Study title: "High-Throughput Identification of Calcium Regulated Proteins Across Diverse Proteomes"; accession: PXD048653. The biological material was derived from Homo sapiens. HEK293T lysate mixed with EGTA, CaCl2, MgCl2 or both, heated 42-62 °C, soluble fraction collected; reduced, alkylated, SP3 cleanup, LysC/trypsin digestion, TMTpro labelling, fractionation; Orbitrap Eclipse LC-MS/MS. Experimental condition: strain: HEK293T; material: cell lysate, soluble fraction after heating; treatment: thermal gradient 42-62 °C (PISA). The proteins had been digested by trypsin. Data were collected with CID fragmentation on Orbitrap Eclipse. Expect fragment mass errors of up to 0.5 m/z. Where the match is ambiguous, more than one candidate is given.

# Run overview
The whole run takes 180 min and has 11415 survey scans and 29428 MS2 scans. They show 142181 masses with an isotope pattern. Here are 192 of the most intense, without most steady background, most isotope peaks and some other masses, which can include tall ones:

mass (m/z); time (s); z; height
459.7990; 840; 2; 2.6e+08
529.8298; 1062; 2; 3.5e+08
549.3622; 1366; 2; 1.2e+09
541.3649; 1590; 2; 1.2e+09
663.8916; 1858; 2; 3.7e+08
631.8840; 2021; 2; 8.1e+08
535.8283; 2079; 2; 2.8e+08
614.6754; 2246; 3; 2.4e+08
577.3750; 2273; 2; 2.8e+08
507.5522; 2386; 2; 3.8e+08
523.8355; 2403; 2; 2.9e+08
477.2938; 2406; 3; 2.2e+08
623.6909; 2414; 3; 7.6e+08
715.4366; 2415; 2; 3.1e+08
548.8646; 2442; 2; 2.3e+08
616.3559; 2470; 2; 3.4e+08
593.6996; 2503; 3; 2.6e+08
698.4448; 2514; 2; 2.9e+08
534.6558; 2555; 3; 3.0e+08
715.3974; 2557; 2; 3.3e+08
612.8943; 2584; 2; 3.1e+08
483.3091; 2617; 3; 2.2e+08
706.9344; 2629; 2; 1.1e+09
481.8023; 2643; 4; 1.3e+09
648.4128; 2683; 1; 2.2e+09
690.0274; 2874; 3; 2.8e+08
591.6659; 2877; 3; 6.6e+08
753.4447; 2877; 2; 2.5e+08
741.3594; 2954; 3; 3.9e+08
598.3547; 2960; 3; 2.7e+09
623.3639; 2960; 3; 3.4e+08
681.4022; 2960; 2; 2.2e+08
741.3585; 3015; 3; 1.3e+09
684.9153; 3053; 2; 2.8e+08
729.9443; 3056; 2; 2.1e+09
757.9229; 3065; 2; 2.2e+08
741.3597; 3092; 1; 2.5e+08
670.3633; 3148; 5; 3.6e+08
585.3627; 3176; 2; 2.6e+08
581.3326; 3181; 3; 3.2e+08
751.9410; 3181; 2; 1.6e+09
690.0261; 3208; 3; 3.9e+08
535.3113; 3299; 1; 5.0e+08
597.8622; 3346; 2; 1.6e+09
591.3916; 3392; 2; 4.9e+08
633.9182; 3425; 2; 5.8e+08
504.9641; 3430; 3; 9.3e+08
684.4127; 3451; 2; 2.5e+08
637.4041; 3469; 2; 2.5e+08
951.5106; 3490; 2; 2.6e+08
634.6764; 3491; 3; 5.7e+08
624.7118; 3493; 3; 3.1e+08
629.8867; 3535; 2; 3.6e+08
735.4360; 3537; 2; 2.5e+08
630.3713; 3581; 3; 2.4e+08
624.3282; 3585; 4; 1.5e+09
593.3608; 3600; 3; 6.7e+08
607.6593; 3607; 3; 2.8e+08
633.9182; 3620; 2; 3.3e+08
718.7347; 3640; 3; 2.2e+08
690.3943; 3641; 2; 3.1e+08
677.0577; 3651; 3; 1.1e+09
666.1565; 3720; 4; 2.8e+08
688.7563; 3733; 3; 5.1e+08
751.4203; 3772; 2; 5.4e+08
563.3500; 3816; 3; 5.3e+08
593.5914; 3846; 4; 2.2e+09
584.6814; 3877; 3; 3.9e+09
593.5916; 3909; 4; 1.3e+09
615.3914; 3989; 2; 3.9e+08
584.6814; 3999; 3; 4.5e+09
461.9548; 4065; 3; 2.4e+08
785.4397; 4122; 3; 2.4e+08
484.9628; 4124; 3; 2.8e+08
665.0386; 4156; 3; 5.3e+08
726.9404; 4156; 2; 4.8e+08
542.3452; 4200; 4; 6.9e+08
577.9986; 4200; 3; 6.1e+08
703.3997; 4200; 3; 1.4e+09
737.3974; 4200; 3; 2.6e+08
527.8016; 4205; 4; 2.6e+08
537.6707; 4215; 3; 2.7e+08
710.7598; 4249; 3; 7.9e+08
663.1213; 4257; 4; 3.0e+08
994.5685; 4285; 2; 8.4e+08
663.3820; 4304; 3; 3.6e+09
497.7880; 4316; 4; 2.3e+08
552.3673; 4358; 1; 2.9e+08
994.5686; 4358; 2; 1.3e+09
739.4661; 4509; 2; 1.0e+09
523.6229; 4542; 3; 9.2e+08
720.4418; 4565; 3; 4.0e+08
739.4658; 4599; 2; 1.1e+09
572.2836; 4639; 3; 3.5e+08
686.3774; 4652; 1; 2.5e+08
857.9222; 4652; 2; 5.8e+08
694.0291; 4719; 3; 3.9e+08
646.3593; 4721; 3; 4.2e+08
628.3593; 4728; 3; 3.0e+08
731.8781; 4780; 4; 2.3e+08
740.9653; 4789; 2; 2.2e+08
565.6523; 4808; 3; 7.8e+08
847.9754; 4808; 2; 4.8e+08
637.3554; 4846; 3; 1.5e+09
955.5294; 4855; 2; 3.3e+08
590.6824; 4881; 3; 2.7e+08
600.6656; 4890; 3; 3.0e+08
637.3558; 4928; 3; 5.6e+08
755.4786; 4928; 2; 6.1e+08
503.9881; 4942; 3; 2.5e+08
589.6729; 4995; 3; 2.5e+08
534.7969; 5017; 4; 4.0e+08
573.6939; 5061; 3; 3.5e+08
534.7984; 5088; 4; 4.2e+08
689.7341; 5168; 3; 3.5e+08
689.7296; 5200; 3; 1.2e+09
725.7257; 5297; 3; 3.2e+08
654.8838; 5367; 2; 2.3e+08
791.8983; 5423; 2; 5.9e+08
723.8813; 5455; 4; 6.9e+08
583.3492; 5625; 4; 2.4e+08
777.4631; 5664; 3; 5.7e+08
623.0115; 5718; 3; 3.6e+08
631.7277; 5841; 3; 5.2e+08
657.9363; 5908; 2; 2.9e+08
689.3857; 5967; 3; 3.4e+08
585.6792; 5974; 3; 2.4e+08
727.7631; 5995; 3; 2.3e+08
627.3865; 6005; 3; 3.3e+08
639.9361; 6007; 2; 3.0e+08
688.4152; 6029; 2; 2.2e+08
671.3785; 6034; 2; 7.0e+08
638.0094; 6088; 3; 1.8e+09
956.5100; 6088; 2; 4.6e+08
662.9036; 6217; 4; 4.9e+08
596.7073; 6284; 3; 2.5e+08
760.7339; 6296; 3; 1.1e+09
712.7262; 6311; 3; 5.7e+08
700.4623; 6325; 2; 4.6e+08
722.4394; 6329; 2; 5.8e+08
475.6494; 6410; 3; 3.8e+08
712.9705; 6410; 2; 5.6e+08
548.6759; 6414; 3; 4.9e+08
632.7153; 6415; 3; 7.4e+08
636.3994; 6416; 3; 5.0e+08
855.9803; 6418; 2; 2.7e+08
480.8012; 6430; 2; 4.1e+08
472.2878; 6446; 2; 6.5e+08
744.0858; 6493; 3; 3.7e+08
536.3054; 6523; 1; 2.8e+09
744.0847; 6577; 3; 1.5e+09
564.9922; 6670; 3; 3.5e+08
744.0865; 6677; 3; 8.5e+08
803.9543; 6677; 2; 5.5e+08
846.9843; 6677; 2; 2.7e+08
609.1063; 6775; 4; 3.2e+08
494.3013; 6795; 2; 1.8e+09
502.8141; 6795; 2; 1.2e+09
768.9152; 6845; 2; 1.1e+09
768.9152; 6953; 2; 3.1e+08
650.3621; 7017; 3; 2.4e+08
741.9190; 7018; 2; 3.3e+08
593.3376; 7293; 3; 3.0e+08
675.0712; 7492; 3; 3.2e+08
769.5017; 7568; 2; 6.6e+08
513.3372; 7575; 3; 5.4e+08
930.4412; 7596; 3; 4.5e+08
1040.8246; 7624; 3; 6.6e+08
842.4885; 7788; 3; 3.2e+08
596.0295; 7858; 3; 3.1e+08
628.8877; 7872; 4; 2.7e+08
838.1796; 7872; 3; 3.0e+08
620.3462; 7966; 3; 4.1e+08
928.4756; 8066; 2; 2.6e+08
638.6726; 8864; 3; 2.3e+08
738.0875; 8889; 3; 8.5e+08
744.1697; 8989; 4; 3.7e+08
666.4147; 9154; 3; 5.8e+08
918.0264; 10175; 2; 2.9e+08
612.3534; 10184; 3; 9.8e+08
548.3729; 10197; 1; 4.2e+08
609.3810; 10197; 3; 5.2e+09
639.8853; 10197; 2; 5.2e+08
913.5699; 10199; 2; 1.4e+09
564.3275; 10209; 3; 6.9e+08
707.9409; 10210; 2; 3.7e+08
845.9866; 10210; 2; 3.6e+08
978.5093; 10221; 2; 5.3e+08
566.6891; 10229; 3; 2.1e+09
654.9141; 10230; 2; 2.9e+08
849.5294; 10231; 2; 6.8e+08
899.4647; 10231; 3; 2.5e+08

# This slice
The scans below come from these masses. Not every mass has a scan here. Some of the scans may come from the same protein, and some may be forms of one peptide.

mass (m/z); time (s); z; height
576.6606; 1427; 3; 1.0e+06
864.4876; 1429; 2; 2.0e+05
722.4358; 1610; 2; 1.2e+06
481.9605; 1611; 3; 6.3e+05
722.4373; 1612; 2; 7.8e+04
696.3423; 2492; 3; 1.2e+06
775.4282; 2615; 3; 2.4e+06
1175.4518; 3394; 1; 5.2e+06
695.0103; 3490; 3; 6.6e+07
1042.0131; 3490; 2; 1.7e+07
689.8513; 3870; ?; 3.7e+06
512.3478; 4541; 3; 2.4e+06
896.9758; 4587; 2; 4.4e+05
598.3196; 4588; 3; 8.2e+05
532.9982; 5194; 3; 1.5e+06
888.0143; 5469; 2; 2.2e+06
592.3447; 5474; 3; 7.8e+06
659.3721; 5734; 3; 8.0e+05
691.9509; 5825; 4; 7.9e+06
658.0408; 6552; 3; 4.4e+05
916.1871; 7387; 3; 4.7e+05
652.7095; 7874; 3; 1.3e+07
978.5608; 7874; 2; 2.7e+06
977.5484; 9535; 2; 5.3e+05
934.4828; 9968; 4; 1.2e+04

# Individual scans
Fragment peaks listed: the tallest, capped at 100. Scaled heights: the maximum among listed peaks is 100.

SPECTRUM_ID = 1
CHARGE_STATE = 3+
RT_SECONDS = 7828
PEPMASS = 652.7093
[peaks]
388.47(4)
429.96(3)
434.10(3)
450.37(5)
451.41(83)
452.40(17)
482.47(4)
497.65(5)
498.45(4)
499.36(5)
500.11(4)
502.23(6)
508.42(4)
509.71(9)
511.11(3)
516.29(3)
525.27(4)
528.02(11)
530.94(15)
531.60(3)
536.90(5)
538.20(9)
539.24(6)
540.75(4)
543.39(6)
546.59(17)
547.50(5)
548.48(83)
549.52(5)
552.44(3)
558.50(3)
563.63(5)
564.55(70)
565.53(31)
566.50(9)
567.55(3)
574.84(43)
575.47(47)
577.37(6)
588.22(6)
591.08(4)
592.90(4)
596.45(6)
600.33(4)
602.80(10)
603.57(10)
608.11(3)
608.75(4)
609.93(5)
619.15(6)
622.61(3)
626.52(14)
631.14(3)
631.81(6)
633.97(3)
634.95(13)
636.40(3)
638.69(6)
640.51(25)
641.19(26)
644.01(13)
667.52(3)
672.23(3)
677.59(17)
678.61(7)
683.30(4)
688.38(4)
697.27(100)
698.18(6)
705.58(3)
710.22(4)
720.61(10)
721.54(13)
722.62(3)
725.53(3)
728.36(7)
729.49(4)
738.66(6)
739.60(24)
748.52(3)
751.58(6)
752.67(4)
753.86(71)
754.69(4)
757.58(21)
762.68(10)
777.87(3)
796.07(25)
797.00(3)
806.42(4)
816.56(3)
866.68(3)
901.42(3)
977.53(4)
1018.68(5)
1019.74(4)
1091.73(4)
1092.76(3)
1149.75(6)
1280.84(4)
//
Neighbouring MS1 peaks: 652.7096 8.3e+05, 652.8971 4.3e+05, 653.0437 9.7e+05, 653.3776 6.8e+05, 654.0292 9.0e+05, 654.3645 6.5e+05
What each peak is: 451.41 [y(1)+ +K(+304.21)], 564.55 [y(2)+ +L], 677.59 [y(3)+ +I], 626.52 [y(8)++], 705.58 [b(3)+ +(+304.21)-TWL], 1091.73 [b(6)+ +EEQ], 546.59 [b(6)++], 574.84 [b(7)++ +G], 640.51 [b(8)++ +M], 697.27 [b(9)++ +I], 753.86 [b(10)++ +L], 452.40 [y(1)+ isotope], 565.53 [y(2)+ isotope], 678.61 [y(3)+ isotope], 1092.76 [b(6)+ isotope]
Plausible peptides:
  (+304.21)-TWLEEQGMILK(+304.21), 90%

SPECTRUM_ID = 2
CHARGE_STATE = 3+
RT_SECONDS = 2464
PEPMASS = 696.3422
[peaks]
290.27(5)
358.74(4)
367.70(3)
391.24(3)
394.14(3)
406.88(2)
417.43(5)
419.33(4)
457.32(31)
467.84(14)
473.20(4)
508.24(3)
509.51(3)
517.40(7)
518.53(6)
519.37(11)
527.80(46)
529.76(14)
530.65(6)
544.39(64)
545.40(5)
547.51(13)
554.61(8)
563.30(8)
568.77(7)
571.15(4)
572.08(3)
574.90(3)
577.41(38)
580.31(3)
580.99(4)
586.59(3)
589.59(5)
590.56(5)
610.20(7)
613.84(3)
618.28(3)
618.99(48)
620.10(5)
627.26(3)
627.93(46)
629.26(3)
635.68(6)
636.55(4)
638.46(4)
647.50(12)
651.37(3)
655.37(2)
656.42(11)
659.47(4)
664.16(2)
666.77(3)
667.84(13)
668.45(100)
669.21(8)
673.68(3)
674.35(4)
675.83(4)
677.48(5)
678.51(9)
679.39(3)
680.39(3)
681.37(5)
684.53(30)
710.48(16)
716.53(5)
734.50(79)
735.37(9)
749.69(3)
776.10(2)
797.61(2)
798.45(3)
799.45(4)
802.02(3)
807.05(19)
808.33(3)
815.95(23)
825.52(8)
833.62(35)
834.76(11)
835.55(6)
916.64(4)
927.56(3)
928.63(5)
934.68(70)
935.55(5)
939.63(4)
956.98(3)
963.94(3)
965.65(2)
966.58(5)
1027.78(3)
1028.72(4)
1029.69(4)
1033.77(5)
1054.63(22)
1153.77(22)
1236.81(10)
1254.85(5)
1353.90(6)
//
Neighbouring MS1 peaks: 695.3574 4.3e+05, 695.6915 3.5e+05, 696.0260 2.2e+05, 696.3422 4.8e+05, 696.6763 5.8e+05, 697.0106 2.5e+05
What each peak is: 457.32 [y(4)+], 544.39 [y(5)+ +S], 734.50 [y(6)+ +W(+3.99)], 833.62 [y(7)+ +V], 417.43 [y(7)++], 934.68 [y(8)+ +T], 467.84 [y(8)++], 1033.77 [y(9)+ +V], 517.40 [y(9)++], 574.90 [y(10)++ +D], 419.33 [b(1)+ +(+304.21)-N], 547.51 [b(2)+ +Q], 710.48 [b(3)+ +Y], 825.52 [b(4)+ +D], 939.63 [b(5)+ +N], 1054.63 [b(6)+ +D], 1153.77 [b(7)+ +V], 577.41 [b(7)++], 1254.85 [b(8)+ +T], 627.93 [b(8)++], 1353.90 [b(9)+ +V], 815.95 [b(11)++ +W(+3.99)S], 716.53 [y(6)-H2O+], 1236.81 [b(8)-H2O+], 618.99 [b(8)-H2O++], 668.45 [b(9)-H2O++], 807.05 [b(11)-H2O++], 519.37 [a(2)+], 545.40 [y(5)+ isotope], 735.37 [y(6)+ isotope], 834.76 [y(7)+ isotope], 935.55 [y(8)+ isotope]
Plausible peptides:
  (+304.21)-NQYDNDVTVW(+3.99)SPQGR, 90%

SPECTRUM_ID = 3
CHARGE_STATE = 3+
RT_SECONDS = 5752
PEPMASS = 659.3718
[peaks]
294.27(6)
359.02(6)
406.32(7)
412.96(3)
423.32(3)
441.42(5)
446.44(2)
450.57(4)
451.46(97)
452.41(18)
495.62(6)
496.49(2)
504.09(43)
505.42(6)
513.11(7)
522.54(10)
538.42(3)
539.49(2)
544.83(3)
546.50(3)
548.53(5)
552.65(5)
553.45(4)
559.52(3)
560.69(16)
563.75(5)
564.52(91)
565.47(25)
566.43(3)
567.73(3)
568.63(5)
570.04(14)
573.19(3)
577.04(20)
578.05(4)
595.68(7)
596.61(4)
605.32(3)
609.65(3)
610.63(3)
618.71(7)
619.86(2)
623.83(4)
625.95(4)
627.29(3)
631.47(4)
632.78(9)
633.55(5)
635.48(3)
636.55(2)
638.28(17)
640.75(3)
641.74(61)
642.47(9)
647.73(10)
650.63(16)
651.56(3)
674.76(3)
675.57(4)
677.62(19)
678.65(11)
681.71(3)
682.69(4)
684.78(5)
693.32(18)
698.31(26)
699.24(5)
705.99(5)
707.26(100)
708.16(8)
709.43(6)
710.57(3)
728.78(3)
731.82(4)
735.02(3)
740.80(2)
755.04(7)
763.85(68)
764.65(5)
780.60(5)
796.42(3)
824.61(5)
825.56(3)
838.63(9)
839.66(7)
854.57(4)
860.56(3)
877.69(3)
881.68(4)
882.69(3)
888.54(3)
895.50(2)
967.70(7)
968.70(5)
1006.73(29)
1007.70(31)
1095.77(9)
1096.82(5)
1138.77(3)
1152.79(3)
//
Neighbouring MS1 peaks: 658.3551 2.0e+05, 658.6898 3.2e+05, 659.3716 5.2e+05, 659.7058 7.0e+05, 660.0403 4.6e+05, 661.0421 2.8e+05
Compared with scan 1, this peptide measures about 19.99 Da heavier. The peaks in common include scan 1's y(1)+, y(2)+ and y(3)+. Moved by the same mass, divided by the ion's charge: scan 1's b(8)++ to 650.63, b(9)++ to 707.26, b(10)++ to 763.85.
What each peak is: 451.46 [y(1)+ +K(+304.21)], 564.52 [y(2)+ +L], 677.62 [y(3)+ +I], 824.61 [y(4)+ +M(+15.99)], 881.68 [y(5)+ +G], 441.42 [y(5)++], 505.42 [y(6)++ +Q], 1138.77 [y(7)+ +E], 570.04 [y(7)++], 406.32 [b(1)+ +(+304.21)-T], 838.63 [b(4)+ +W(+3.99)LE], 967.70 [b(5)+ +E], 1095.77 [b(6)+ +Q], 1152.79 [b(7)+ +G], 577.04 [b(7)++], 650.63 [b(8)++ +M(+15.99)], 707.26 [b(9)++ +I], 763.85 [b(10)++ +L], 641.74 [b(8)-H2O++], 452.41 [y(1)+ isotope], 565.47 [y(2)+ isotope], 825.56 [y(4)+ isotope], 968.70 [b(5)+ isotope], 1096.82 [b(6)+ isotope]
Plausible peptides:
  (+304.21)-TW(+3.99)LEEQGM(+15.99)ILK(+304.21), 90%

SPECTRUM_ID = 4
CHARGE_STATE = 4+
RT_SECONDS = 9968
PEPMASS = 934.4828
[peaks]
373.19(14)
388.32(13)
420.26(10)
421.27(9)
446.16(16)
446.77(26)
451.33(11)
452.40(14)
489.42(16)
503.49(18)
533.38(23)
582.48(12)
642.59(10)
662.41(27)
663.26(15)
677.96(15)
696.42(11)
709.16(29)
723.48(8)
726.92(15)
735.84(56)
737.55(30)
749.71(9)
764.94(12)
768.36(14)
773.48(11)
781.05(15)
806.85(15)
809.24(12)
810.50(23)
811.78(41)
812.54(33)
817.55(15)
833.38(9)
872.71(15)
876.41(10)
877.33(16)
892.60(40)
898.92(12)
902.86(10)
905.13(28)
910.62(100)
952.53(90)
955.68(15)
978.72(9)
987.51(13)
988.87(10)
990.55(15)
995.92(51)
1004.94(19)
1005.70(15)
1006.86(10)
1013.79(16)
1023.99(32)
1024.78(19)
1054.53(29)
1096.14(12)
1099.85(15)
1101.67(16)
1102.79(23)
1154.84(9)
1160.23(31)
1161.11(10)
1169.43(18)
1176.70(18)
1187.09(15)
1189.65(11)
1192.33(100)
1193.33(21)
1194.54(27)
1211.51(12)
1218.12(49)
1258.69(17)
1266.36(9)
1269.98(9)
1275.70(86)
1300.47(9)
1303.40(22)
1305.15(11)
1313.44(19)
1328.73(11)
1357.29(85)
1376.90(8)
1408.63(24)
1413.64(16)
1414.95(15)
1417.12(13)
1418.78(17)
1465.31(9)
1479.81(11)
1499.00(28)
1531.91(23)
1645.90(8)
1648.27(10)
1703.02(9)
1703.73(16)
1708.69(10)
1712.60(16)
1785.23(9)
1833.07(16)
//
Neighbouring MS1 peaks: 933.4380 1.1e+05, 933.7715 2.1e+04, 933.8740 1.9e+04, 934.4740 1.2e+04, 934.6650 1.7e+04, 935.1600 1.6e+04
What each peak is: 451.33 [y(1)+ +K(+304.21)], 988.87 [y(5)+], 1417.12 [y(9)+], 952.53 [y(13)++], 995.92 [y(14)++ +S], 1102.79 [y(16)++ +DV], 1218.12 [y(18)++ +DD], 905.13 [y(20)+++ +YD], 1413.64 [y(21)++ +I], 420.26 [b(1)+ +(+304.21)-D], 533.38 [b(2)+ +L], 662.41 [b(3)+ +E], 910.62 [b(5)+ +FT], 1023.99 [b(6)+ +I], 1531.91 [b(10)+], 1833.07 [b(13)+ +DVS], 1099.85 [y(6)-H2O+], 892.60 [b(5)-H2O+], 709.16 [y(9)++ or b(9)++], 735.84 [y(3)+ or y(16)+++], 1160.23 [y(17)++ or b(17)++], 663.26 [b(3)+ isotope]
Plausible peptides:
  (+304.21)-DLEFTIYDDDDVSPFLEGLEERPQRK(+304.21), 99%

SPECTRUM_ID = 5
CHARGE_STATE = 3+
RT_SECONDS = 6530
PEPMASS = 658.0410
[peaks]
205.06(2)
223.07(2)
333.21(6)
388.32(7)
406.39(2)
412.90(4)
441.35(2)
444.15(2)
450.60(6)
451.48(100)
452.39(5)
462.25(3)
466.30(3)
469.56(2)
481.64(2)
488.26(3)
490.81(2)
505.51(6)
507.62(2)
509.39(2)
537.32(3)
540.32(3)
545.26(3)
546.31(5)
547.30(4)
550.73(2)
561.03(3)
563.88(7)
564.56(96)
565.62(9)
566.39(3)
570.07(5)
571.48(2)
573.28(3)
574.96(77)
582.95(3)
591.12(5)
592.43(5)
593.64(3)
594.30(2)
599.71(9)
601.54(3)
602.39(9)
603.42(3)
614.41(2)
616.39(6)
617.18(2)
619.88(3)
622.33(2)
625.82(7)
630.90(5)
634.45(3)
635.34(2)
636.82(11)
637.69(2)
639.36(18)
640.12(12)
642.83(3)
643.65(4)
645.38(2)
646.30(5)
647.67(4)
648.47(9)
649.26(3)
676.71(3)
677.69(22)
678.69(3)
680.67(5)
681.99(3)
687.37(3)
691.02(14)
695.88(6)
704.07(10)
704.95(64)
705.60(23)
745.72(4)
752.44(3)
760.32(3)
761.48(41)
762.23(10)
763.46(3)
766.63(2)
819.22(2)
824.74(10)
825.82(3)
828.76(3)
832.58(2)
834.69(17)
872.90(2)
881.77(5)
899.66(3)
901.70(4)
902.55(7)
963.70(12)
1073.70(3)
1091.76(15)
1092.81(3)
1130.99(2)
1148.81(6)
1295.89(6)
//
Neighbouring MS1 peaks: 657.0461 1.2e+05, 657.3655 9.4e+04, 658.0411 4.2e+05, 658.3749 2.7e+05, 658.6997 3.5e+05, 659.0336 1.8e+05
Compared with scan 3, the neutral mass is about 3.99 Da lighter. Recurring here: that scan's b(1)+, y(1)+, y(2)+, y(3)+, y(4)+, y(5)+, y(6)++ and y(7)++. Moved by the same mass, divided by the ion's charge: scan 3's b(4)+ to 834.69, b(5)+ to 963.70, b(6)+ to 1091.76, b(7)+ to 1148.81, b(7)++ to 574.96.
What each peak is: 451.48 [y(1)+ +K(+304.21)], 564.56 [y(2)+ +L], 677.69 [y(3)+ +I], 824.74 [y(4)+ +M(+15.99)], 881.77 [y(5)+ +G], 505.51 [y(6)++ +Q], 570.07 [y(7)++ +E], 691.02 [y(9)++ +LE], 406.39 [b(1)+ +(+304.21)-T], 592.43 [b(2)+ +W], 705.60 [b(3)+ +L], 834.69 [b(4)+ +E], 963.70 [b(5)+ +E], 1091.76 [b(6)+ +Q], 1148.81 [b(7)+ +G], 574.96 [b(7)++], 1295.89 [b(8)+ +M(+15.99)], 648.47 [b(8)++], 704.95 [b(9)++ +I], 761.48 [b(10)++ +L], 1073.70 [b(6)-H2O+], 639.36 [b(8)-H2O++], 452.39 [y(1)+ isotope], 565.62 [y(2)+ isotope], 678.69 [y(3)+ isotope], 825.82 [y(4)+ isotope], 1092.81 [b(6)+ isotope]
Plausible peptides:
  (+304.21)-TWLEEQGM(+15.99)ILK(+304.21), 99%

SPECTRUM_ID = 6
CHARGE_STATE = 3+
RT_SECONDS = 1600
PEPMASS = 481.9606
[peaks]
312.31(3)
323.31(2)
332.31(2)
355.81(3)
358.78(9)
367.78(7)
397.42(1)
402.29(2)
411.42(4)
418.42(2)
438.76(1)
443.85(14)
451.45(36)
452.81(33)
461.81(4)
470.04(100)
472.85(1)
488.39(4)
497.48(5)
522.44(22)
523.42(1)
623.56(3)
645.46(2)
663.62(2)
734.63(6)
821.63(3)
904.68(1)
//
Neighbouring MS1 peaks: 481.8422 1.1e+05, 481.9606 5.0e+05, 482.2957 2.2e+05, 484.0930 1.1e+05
What each peak is: 451.45 [y(1)+ +K(+304.21)], 522.44 [y(2)+ +A], 623.56 [y(3)+ +T], 312.31 [y(3)++], 355.81 [y(4)++ +S], 418.42 [b(1)+ +(+304.21)-L], 663.62 [b(4)+ +TGS], 734.63 [b(5)+ +A], 367.78 [b(5)++], 821.63 [b(6)+ +S], 411.42 [b(6)++], 461.81 [b(7)++ +T], 497.48 [b(8)++ +A], 645.46 [b(4)-H2O+], 358.78 [b(5)-H2O++], 452.81 [b(7)-H2O++], 488.39 [b(8)-H2O++], 523.42 [y(2)+ isotope]
Plausible peptides:
  (+304.21)-LTGSASTAK(+304.21), 99%

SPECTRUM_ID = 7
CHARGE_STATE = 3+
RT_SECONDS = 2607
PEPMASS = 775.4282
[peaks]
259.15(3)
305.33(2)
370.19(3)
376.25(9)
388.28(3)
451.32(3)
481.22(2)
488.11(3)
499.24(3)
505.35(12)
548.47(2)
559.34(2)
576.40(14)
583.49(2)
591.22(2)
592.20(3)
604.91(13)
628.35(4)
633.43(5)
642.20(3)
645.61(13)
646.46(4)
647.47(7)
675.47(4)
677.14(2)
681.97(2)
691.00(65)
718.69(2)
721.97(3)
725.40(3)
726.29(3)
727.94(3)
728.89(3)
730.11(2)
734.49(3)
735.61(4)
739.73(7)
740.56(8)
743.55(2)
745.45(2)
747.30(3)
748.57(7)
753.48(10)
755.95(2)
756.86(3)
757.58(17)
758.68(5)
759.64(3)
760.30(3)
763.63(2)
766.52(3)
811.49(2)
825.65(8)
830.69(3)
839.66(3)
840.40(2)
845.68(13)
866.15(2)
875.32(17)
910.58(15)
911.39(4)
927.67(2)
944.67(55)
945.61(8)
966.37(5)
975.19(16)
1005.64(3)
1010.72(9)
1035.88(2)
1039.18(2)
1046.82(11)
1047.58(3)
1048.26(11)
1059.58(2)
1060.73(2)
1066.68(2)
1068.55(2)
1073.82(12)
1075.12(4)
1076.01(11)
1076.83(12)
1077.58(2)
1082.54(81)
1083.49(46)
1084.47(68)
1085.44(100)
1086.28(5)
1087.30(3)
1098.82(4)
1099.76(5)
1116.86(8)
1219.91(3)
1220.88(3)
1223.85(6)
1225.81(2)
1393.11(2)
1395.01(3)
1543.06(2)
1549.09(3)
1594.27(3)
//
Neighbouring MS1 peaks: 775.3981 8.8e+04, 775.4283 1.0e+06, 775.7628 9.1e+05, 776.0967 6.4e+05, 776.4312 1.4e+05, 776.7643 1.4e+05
What each peak is: 376.25 [y(3)+ +NSR], 675.47 [y(6)+ +VAE], 845.68 [y(8)+ +GL], 944.67 [y(9)+ +V], 1059.58 [y(10)+ +D], 1116.86 [y(11)+ +G], 1549.09 [y(12)+ +K(+304.21)], 839.66 [y(13)++ +E], 647.47 [b(4)+], 604.91 [b(6)++ +EK(+304.21)], 633.43 [b(7)++ +G], 691.00 [b(8)++ +D], 740.56 [b(9)++ +V], 825.65 [b(11)++ +GL], 1076.01 [b(16)++], 548.47 [a(3)+], 505.35 [y(4)+ or b(2)+], 576.40 [y(5)+ or b(3)+], 875.32 [y(14)++ or b(12)++], 910.58 [y(15)++ or b(13)++], 975.19 [b(14)++ or y(16)++], 945.61 [y(9)+ isotope]
Plausible peptides:
  (+304.21)-AEAAEK(+304.21)GDVGLVAENSR, 99%

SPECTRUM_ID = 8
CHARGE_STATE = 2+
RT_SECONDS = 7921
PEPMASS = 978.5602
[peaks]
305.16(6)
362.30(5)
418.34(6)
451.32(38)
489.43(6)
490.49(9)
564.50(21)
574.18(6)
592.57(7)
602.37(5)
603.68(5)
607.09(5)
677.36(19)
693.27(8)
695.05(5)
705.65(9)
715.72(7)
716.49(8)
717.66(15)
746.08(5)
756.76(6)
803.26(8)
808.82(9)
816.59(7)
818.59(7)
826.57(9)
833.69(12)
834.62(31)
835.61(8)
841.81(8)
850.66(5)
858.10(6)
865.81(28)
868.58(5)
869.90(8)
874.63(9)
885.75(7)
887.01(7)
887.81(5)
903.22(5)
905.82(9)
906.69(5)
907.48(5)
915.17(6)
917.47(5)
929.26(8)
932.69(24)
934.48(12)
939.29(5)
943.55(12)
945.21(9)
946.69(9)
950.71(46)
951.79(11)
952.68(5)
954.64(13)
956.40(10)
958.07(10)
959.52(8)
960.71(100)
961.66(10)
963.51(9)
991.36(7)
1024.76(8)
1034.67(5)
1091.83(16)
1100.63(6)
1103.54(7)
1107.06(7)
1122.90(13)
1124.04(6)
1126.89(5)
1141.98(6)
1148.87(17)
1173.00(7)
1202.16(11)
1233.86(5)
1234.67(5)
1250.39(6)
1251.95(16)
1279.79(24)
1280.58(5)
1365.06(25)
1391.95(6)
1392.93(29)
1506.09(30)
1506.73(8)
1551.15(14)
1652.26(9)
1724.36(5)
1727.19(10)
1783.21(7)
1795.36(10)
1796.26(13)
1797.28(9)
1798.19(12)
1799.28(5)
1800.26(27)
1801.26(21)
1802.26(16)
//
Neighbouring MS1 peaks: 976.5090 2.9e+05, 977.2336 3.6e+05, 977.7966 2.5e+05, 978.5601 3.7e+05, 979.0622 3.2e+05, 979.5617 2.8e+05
Same neutral mass as scan 1, in a different charge state, but 2 min later. The peaks in common include scan 1's b(3)+, b(6)+ and y(1)+.
What each peak is: 451.32 [y(1)+ +K(+304.21)], 808.82 [y(4)+ +MIL], 865.81 [y(5)+ +G], 1122.90 [y(7)+ +EQ], 1251.95 [y(8)+ +E], 1365.06 [y(9)+ +L], 1551.15 [y(10)+ +W], 592.57 [b(2)+ +(+304.21)-TW], 705.65 [b(3)+ +L], 834.62 [b(4)+ +E], 1091.83 [b(6)+ +EQ], 1148.87 [b(7)+ +G], 1279.79 [b(8)+ +M], 1392.93 [b(9)+ +I], 1506.09 [b(10)+ +L], 1233.86 [y(8)-H2O+], 564.50 [a(2)+ or y(2)+], 835.61 [b(4)+ isotope], 1124.04 [y(7)+ isotope], 1234.67 [y(8)-H2O+ isotope]
Plausible peptides:
  (+304.21)-TWLEEQGMILK(+304.21), 99%

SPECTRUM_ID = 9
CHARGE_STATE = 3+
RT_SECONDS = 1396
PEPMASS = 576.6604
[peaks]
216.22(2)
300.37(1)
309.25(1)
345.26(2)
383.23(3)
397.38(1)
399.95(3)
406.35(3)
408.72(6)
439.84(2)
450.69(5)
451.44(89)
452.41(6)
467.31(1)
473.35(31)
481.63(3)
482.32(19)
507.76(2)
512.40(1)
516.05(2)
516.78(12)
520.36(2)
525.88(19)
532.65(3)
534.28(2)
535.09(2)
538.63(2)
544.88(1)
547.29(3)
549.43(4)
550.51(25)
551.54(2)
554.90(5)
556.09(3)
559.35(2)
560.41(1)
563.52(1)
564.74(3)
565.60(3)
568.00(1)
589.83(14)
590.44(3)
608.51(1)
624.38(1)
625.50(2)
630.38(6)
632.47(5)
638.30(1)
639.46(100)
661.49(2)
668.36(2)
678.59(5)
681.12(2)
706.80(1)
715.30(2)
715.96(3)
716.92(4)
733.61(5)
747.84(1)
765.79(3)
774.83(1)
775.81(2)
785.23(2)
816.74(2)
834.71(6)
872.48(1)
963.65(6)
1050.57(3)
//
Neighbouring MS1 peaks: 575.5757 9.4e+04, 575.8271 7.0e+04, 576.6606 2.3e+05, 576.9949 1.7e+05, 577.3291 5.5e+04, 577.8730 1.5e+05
What each peak is: 451.44 [y(1)+ +K(+304.21)], 550.51 [y(2)+ +V], 678.59 [y(3)+ +Q], 406.35 [b(1)+ +(+304.21)-T], 632.47 [b(3)+ +PE], 733.61 [b(4)+ +T], 834.71 [b(5)+ +T], 963.65 [b(6)+ +E], 482.32 [b(6)++], 1050.57 [b(7)+ +S], 525.88 [b(7)++], 589.83 [b(8)++ +Q], 639.46 [b(9)++ +V], 473.35 [b(6)-H2O++], 516.78 [b(7)-H2O++], 452.41 [y(1)+ isotope], 551.54 [y(2)+ isotope]
Plausible peptides:
  (+304.21)-TPETTESQVK(+304.21), 99%

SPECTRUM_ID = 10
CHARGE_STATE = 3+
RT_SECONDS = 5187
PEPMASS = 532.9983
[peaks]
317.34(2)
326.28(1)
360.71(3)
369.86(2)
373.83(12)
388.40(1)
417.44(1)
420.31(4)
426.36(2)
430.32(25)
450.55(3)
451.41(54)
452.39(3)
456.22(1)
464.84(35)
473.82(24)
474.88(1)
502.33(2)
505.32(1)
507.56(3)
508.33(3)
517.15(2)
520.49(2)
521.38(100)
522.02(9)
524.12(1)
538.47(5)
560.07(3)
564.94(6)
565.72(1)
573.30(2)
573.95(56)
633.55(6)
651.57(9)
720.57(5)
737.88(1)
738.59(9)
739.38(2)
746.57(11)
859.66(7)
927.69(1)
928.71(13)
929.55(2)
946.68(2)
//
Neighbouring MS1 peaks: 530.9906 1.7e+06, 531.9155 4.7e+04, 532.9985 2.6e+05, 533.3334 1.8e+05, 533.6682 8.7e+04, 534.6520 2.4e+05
What each peak is: 451.41 [y(1)+ +K(+304.21)], 538.47 [y(2)+ +S], 651.57 [y(3)+ +L], 738.59 [y(4)+ +S], 369.86 [y(4)++], 746.57 [b(4)+], 373.83 [b(4)++], 859.66 [b(5)+ +L], 430.32 [b(5)++], 946.68 [b(6)+ +S], 473.82 [b(6)++], 573.95 [b(8)++ +LS], 720.57 [y(4)-H2O+], 928.71 [b(6)-H2O+], 464.84 [b(6)-H2O++], 564.94 [b(8)-H2O++], 521.38 [b(7)-H2O++ or y(2)-NH3+], 452.39 [y(1)+ isotope], 929.55 [b(6)-H2O+ isotope]
Plausible peptides:
  (+304.21)-EAQLLSLSK(+304.21), 99%

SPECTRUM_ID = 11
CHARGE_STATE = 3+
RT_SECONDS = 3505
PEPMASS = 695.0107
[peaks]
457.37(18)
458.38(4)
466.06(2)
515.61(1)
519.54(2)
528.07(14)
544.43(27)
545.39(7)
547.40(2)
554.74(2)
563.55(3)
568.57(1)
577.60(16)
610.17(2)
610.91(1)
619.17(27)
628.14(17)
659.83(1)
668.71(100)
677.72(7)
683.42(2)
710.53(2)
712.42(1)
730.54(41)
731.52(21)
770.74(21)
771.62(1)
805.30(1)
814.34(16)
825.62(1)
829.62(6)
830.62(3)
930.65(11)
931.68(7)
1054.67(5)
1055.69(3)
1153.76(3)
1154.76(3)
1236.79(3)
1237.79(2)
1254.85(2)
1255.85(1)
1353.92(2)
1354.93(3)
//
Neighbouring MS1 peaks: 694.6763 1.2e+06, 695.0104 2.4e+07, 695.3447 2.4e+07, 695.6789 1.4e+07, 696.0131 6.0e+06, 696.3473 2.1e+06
Compared with scan 2, this peptide measures about 3.99 Da lighter. Shared peaks include scan 2's b(2)+, b(3)+, b(6)+, b(7)+, b(7)++, b(8)++, y(4)+ and y(5)+. Shifted by that mass, divided by the ion's charge: scan 2's b(11)++ to 814.34, y(6)+ to 730.54, y(7)+ to 829.62, y(8)+ to 930.65, y(8)++ to 466.06.
What each peak is: 457.37 [y(4)+], 544.43 [y(5)+ +S], 730.54 [y(6)+ +W], 829.62 [y(7)+ +V], 930.65 [y(8)+ +T], 466.06 [y(8)++], 547.40 [b(2)+ +(+304.21)-NQ], 710.53 [b(3)+ +Y], 1054.67 [b(6)+ +DND], 528.07 [b(6)++], 1153.76 [b(7)+ +V], 577.60 [b(7)++], 628.14 [b(8)++ +T], 677.72 [b(9)++ +V], 770.74 [b(10)++ +W], 814.34 [b(11)++ +S], 1236.79 [b(8)-H2O+], 619.17 [b(8)-H2O++], 668.71 [b(9)-H2O++], 519.54 [a(2)+], 458.38 [y(4)+ isotope], 545.39 [y(5)+ isotope], 731.52 [y(6)+ isotope], 830.62 [y(7)+ isotope], 931.68 [y(8)+ isotope], 1055.69 [b(6)+ isotope], 1154.76 [b(7)+ isotope], 1237.79 [b(8)-H2O+ isotope]
Plausible peptides:
  (+304.21)-NQYDNDVTVWSPQGR, 99%

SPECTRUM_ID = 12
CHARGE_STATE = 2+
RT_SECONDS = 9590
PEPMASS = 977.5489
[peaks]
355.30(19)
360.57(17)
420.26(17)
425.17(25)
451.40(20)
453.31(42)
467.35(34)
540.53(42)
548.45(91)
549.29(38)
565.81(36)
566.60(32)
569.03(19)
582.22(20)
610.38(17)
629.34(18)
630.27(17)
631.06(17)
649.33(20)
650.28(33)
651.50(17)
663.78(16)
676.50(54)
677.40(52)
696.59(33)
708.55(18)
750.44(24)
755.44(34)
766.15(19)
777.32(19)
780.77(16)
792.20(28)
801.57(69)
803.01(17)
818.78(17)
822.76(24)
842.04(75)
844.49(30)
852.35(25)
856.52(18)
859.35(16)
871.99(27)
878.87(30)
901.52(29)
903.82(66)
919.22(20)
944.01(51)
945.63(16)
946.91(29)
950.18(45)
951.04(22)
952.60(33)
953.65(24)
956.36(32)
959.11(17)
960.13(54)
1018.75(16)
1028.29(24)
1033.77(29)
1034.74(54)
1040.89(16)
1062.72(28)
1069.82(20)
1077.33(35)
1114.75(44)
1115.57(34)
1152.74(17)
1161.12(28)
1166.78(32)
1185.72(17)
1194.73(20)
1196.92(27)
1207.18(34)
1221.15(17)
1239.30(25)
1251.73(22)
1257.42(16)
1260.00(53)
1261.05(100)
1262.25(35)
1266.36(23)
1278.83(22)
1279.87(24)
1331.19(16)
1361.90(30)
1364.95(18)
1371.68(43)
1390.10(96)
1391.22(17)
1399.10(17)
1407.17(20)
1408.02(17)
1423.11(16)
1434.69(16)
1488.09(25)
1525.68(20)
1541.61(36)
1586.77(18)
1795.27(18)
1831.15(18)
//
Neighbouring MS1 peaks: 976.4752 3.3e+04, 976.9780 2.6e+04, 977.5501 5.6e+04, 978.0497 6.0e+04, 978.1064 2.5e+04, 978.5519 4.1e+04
What each peak is: nothing assigned
Plausible peptides: no peptide assigned

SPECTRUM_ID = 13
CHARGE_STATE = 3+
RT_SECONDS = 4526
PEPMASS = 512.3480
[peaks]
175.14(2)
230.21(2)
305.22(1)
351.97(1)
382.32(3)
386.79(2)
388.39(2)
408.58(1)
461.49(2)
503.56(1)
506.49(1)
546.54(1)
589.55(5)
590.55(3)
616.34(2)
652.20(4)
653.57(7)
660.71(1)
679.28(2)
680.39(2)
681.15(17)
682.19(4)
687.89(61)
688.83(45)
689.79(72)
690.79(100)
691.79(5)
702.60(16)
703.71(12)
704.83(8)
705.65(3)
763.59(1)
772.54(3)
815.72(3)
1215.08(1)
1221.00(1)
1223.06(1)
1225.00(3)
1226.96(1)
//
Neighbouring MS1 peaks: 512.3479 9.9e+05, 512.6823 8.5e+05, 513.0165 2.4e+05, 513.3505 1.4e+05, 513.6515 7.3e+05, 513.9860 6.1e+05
What each peak is: 175.14 [y(1)+ +R], 702.60 [b(5)+], 815.72 [b(6)+ +I], 681.15 [b(8)++ +LK(+304.21)]
Plausible peptides:
  (+304.21)-GGLGLILK(+304.21)R, 90%

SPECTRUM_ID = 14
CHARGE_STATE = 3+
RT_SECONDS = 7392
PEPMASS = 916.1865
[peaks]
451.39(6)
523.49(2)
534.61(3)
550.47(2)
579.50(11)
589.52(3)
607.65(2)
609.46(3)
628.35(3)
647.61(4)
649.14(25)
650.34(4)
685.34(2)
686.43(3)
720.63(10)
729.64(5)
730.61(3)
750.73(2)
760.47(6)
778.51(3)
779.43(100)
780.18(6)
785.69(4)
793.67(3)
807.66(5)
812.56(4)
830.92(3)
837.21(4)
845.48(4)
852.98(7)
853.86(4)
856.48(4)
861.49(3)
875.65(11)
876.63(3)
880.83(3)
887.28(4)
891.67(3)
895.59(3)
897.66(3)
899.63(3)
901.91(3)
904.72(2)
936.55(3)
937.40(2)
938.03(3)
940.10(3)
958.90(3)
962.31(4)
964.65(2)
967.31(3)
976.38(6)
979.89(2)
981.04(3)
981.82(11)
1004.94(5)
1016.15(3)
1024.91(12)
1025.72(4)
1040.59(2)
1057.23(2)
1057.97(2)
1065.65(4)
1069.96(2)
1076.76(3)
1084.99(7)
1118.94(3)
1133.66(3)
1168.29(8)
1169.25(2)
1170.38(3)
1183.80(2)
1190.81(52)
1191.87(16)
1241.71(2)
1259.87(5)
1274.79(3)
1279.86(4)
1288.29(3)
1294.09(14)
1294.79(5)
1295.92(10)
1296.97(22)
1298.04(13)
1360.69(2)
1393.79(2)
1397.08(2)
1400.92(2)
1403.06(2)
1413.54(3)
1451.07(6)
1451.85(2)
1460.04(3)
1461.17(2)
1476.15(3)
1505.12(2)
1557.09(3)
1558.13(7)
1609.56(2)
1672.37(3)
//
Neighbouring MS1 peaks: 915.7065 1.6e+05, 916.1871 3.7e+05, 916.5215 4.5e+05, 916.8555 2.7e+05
What each peak is: 579.50 [y(5)+], 1296.97 [y(9)+], 649.14 [y(9)++], 1460.04 [y(10)+ +Y], 1557.09 [y(11)+ +P], 779.43 [y(11)++], 647.61 [b(3)+ +(+304.21)-QTI], 760.47 [b(4)+ +I], 875.65 [b(5)+ +D], 1190.81 [b(8)+ +TVD], 876.63 [b(5)+ isotope], 1191.87 [b(8)+ isotope], 1298.04 [y(9)+ isotope], 1461.17 [y(10)+ isotope]
Plausible peptides:
  (+304.21)-QTIIDTVDPYPMGK(+304.21)PPLPR, 99%

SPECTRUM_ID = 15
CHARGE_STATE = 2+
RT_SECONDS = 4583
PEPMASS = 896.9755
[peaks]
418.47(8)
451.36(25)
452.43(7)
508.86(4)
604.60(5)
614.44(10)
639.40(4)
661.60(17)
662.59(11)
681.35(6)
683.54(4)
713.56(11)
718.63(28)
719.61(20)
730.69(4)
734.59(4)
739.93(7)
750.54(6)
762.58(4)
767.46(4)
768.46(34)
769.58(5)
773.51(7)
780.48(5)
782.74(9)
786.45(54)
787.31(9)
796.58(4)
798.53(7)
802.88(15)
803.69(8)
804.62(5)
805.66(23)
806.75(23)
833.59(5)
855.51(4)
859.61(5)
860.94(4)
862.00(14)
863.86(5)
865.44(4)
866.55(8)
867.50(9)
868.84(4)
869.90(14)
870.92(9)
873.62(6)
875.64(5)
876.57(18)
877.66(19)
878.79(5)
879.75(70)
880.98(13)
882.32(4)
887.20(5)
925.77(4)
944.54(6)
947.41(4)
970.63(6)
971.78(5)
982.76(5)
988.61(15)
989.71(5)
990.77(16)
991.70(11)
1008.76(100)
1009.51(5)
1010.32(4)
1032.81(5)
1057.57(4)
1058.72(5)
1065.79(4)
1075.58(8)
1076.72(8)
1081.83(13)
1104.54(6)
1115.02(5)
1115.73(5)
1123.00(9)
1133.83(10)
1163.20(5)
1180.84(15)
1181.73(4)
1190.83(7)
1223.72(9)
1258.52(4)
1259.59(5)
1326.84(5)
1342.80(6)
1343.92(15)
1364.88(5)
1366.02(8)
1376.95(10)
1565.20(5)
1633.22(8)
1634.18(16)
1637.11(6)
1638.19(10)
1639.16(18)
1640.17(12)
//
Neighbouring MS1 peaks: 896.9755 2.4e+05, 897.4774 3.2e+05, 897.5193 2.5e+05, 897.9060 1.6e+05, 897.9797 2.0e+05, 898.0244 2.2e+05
What each peak is: 451.36 [y(1)+ +K(+304.21)], 661.60 [y(3)+ +PI], 718.63 [y(4)+ +G], 805.66 [y(5)+ +S], 876.57 [y(6)+ +A], 990.77 [y(7)+ +N], 1364.88 [y(10)+ +DQM], 988.61 [b(9)+], 1075.58 [b(10)+ +S], 1342.80 [b(13)+ +GPI], 859.61 [y(6)-NH3+], 786.45 [b(7)-NH3+], 970.63 [b(9)-H2O+], 1057.57 [b(10)-H2O+], 452.43 [y(1)+ isotope], 787.31 [b(7)-NH3+ isotope], 971.78 [b(9)-H2O+ isotope], 989.71 [b(9)+ isotope], 991.70 [y(7)+ isotope]
Plausible peptides:
  SDLIDQMNASGPIK(+304.21), 99%

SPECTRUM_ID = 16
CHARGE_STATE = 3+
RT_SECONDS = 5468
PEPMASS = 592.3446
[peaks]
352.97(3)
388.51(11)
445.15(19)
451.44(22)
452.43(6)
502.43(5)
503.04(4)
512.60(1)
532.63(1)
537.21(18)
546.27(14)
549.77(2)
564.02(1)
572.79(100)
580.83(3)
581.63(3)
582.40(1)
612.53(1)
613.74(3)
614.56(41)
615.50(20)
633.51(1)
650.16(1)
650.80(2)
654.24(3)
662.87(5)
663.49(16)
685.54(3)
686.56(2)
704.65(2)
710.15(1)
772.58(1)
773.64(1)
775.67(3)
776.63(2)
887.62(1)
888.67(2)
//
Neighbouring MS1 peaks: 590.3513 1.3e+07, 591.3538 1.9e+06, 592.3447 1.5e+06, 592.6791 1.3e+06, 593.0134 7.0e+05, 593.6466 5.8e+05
What each peak is: 451.44 [y(1)+ +K(+304.21)], 614.56 [y(2)+ +Y], 685.54 [y(3)+ +A], 887.62 [y(5)+ +DS], 704.65 [b(4)+], 775.67 [b(5)+ +A], 388.51 [b(5)++], 888.67 [b(6)+ +L], 445.15 [b(6)++], 502.43 [b(7)++ +D], 546.27 [b(8)++ +S], 581.63 [b(9)++ +A], 537.21 [b(8)-H2O++], 572.79 [b(9)-H2O++], 452.43 [y(1)+ isotope]
Plausible peptides:
  (+304.21)-SIQAALDSAYK(+304.21), 99%

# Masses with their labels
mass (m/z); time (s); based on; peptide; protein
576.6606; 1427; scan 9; (+304.21)-TPETTESQVK(+304.21); TMF1
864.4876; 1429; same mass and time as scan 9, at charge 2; (+304.21)-TPETTESQVK(+304.21); TMF1
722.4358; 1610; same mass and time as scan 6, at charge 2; (+304.21)-LTGSASTAK(+304.21); LIG1
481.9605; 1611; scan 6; (+304.21)-LTGSASTAK(+304.21); LIG1
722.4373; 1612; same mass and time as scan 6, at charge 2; (+304.21)-LTGSASTAK(+304.21); LIG1
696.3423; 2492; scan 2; (+304.21)-NQYDNDVTVW(+3.99)SPQGR; PSMA1
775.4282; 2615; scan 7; (+304.21)-AEAAEK(+304.21)GDVGLVAENSR; LIG1
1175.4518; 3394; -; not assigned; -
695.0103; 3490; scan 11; (+304.21)-NQYDNDVTVWSPQGR; PSMA1
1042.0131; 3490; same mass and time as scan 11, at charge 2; (+304.21)-NQYDNDVTVWSPQGR; PSMA1
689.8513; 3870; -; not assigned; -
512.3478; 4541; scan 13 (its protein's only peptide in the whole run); (+304.21)-GGLGLILK(+304.21)R; PSMD10 (rests on one peptide)
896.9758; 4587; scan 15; SDLIDQMNASGPIK(+304.21); HELLS
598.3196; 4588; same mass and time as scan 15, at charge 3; SDLIDQMNASGPIK(+304.21); HELLS
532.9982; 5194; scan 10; (+304.21)-EAQLLSLSK(+304.21); TMF1
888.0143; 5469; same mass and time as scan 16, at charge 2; (+304.21)-SIQAALDSAYK(+304.21); TMF1
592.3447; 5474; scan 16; (+304.21)-SIQAALDSAYK(+304.21); TMF1
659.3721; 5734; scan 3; (+304.21)-TW(+3.99)LEEQGM(+15.99)ILK(+304.21); LIG1
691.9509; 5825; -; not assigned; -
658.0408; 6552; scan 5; (+304.21)-TWLEEQGM(+15.99)ILK(+304.21); LIG1
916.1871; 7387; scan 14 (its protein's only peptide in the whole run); (+304.21)-QTIIDTVDPYPMGK(+304.21)PPLPR; RAPGEF2 (rests on one peptide)
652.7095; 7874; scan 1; (+304.21)-TWLEEQGMILK(+304.21); LIG1
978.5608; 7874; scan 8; (+304.21)-TWLEEQGMILK(+304.21); LIG1
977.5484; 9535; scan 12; not assigned; -
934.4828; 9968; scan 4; (+304.21)-DLEFTIYDDDDVSPFLEGLEERPQRK(+304.21); PSMA1

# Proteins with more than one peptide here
- Scans 1, 3, 5, 6, 7 and 8: 3 peptides of DNA ligase 1 (LIG1, P18858). These scans cover residues 371-387, 414-422 and 494-504 of its 919 residues.
- Scans 2, 4 and 11: 2 peptides of Proteasome subunit alpha type-1 (PSMA1, P25786). These scans cover residues 4-18 and 218-243 of its 263 residues.
- Scans 9, 10 and 16: 3 peptides of TATA element modulatory factor (TMF1, P82094). These scans cover residues 144-153, 462-470 and 655-665 of its 1093 residues.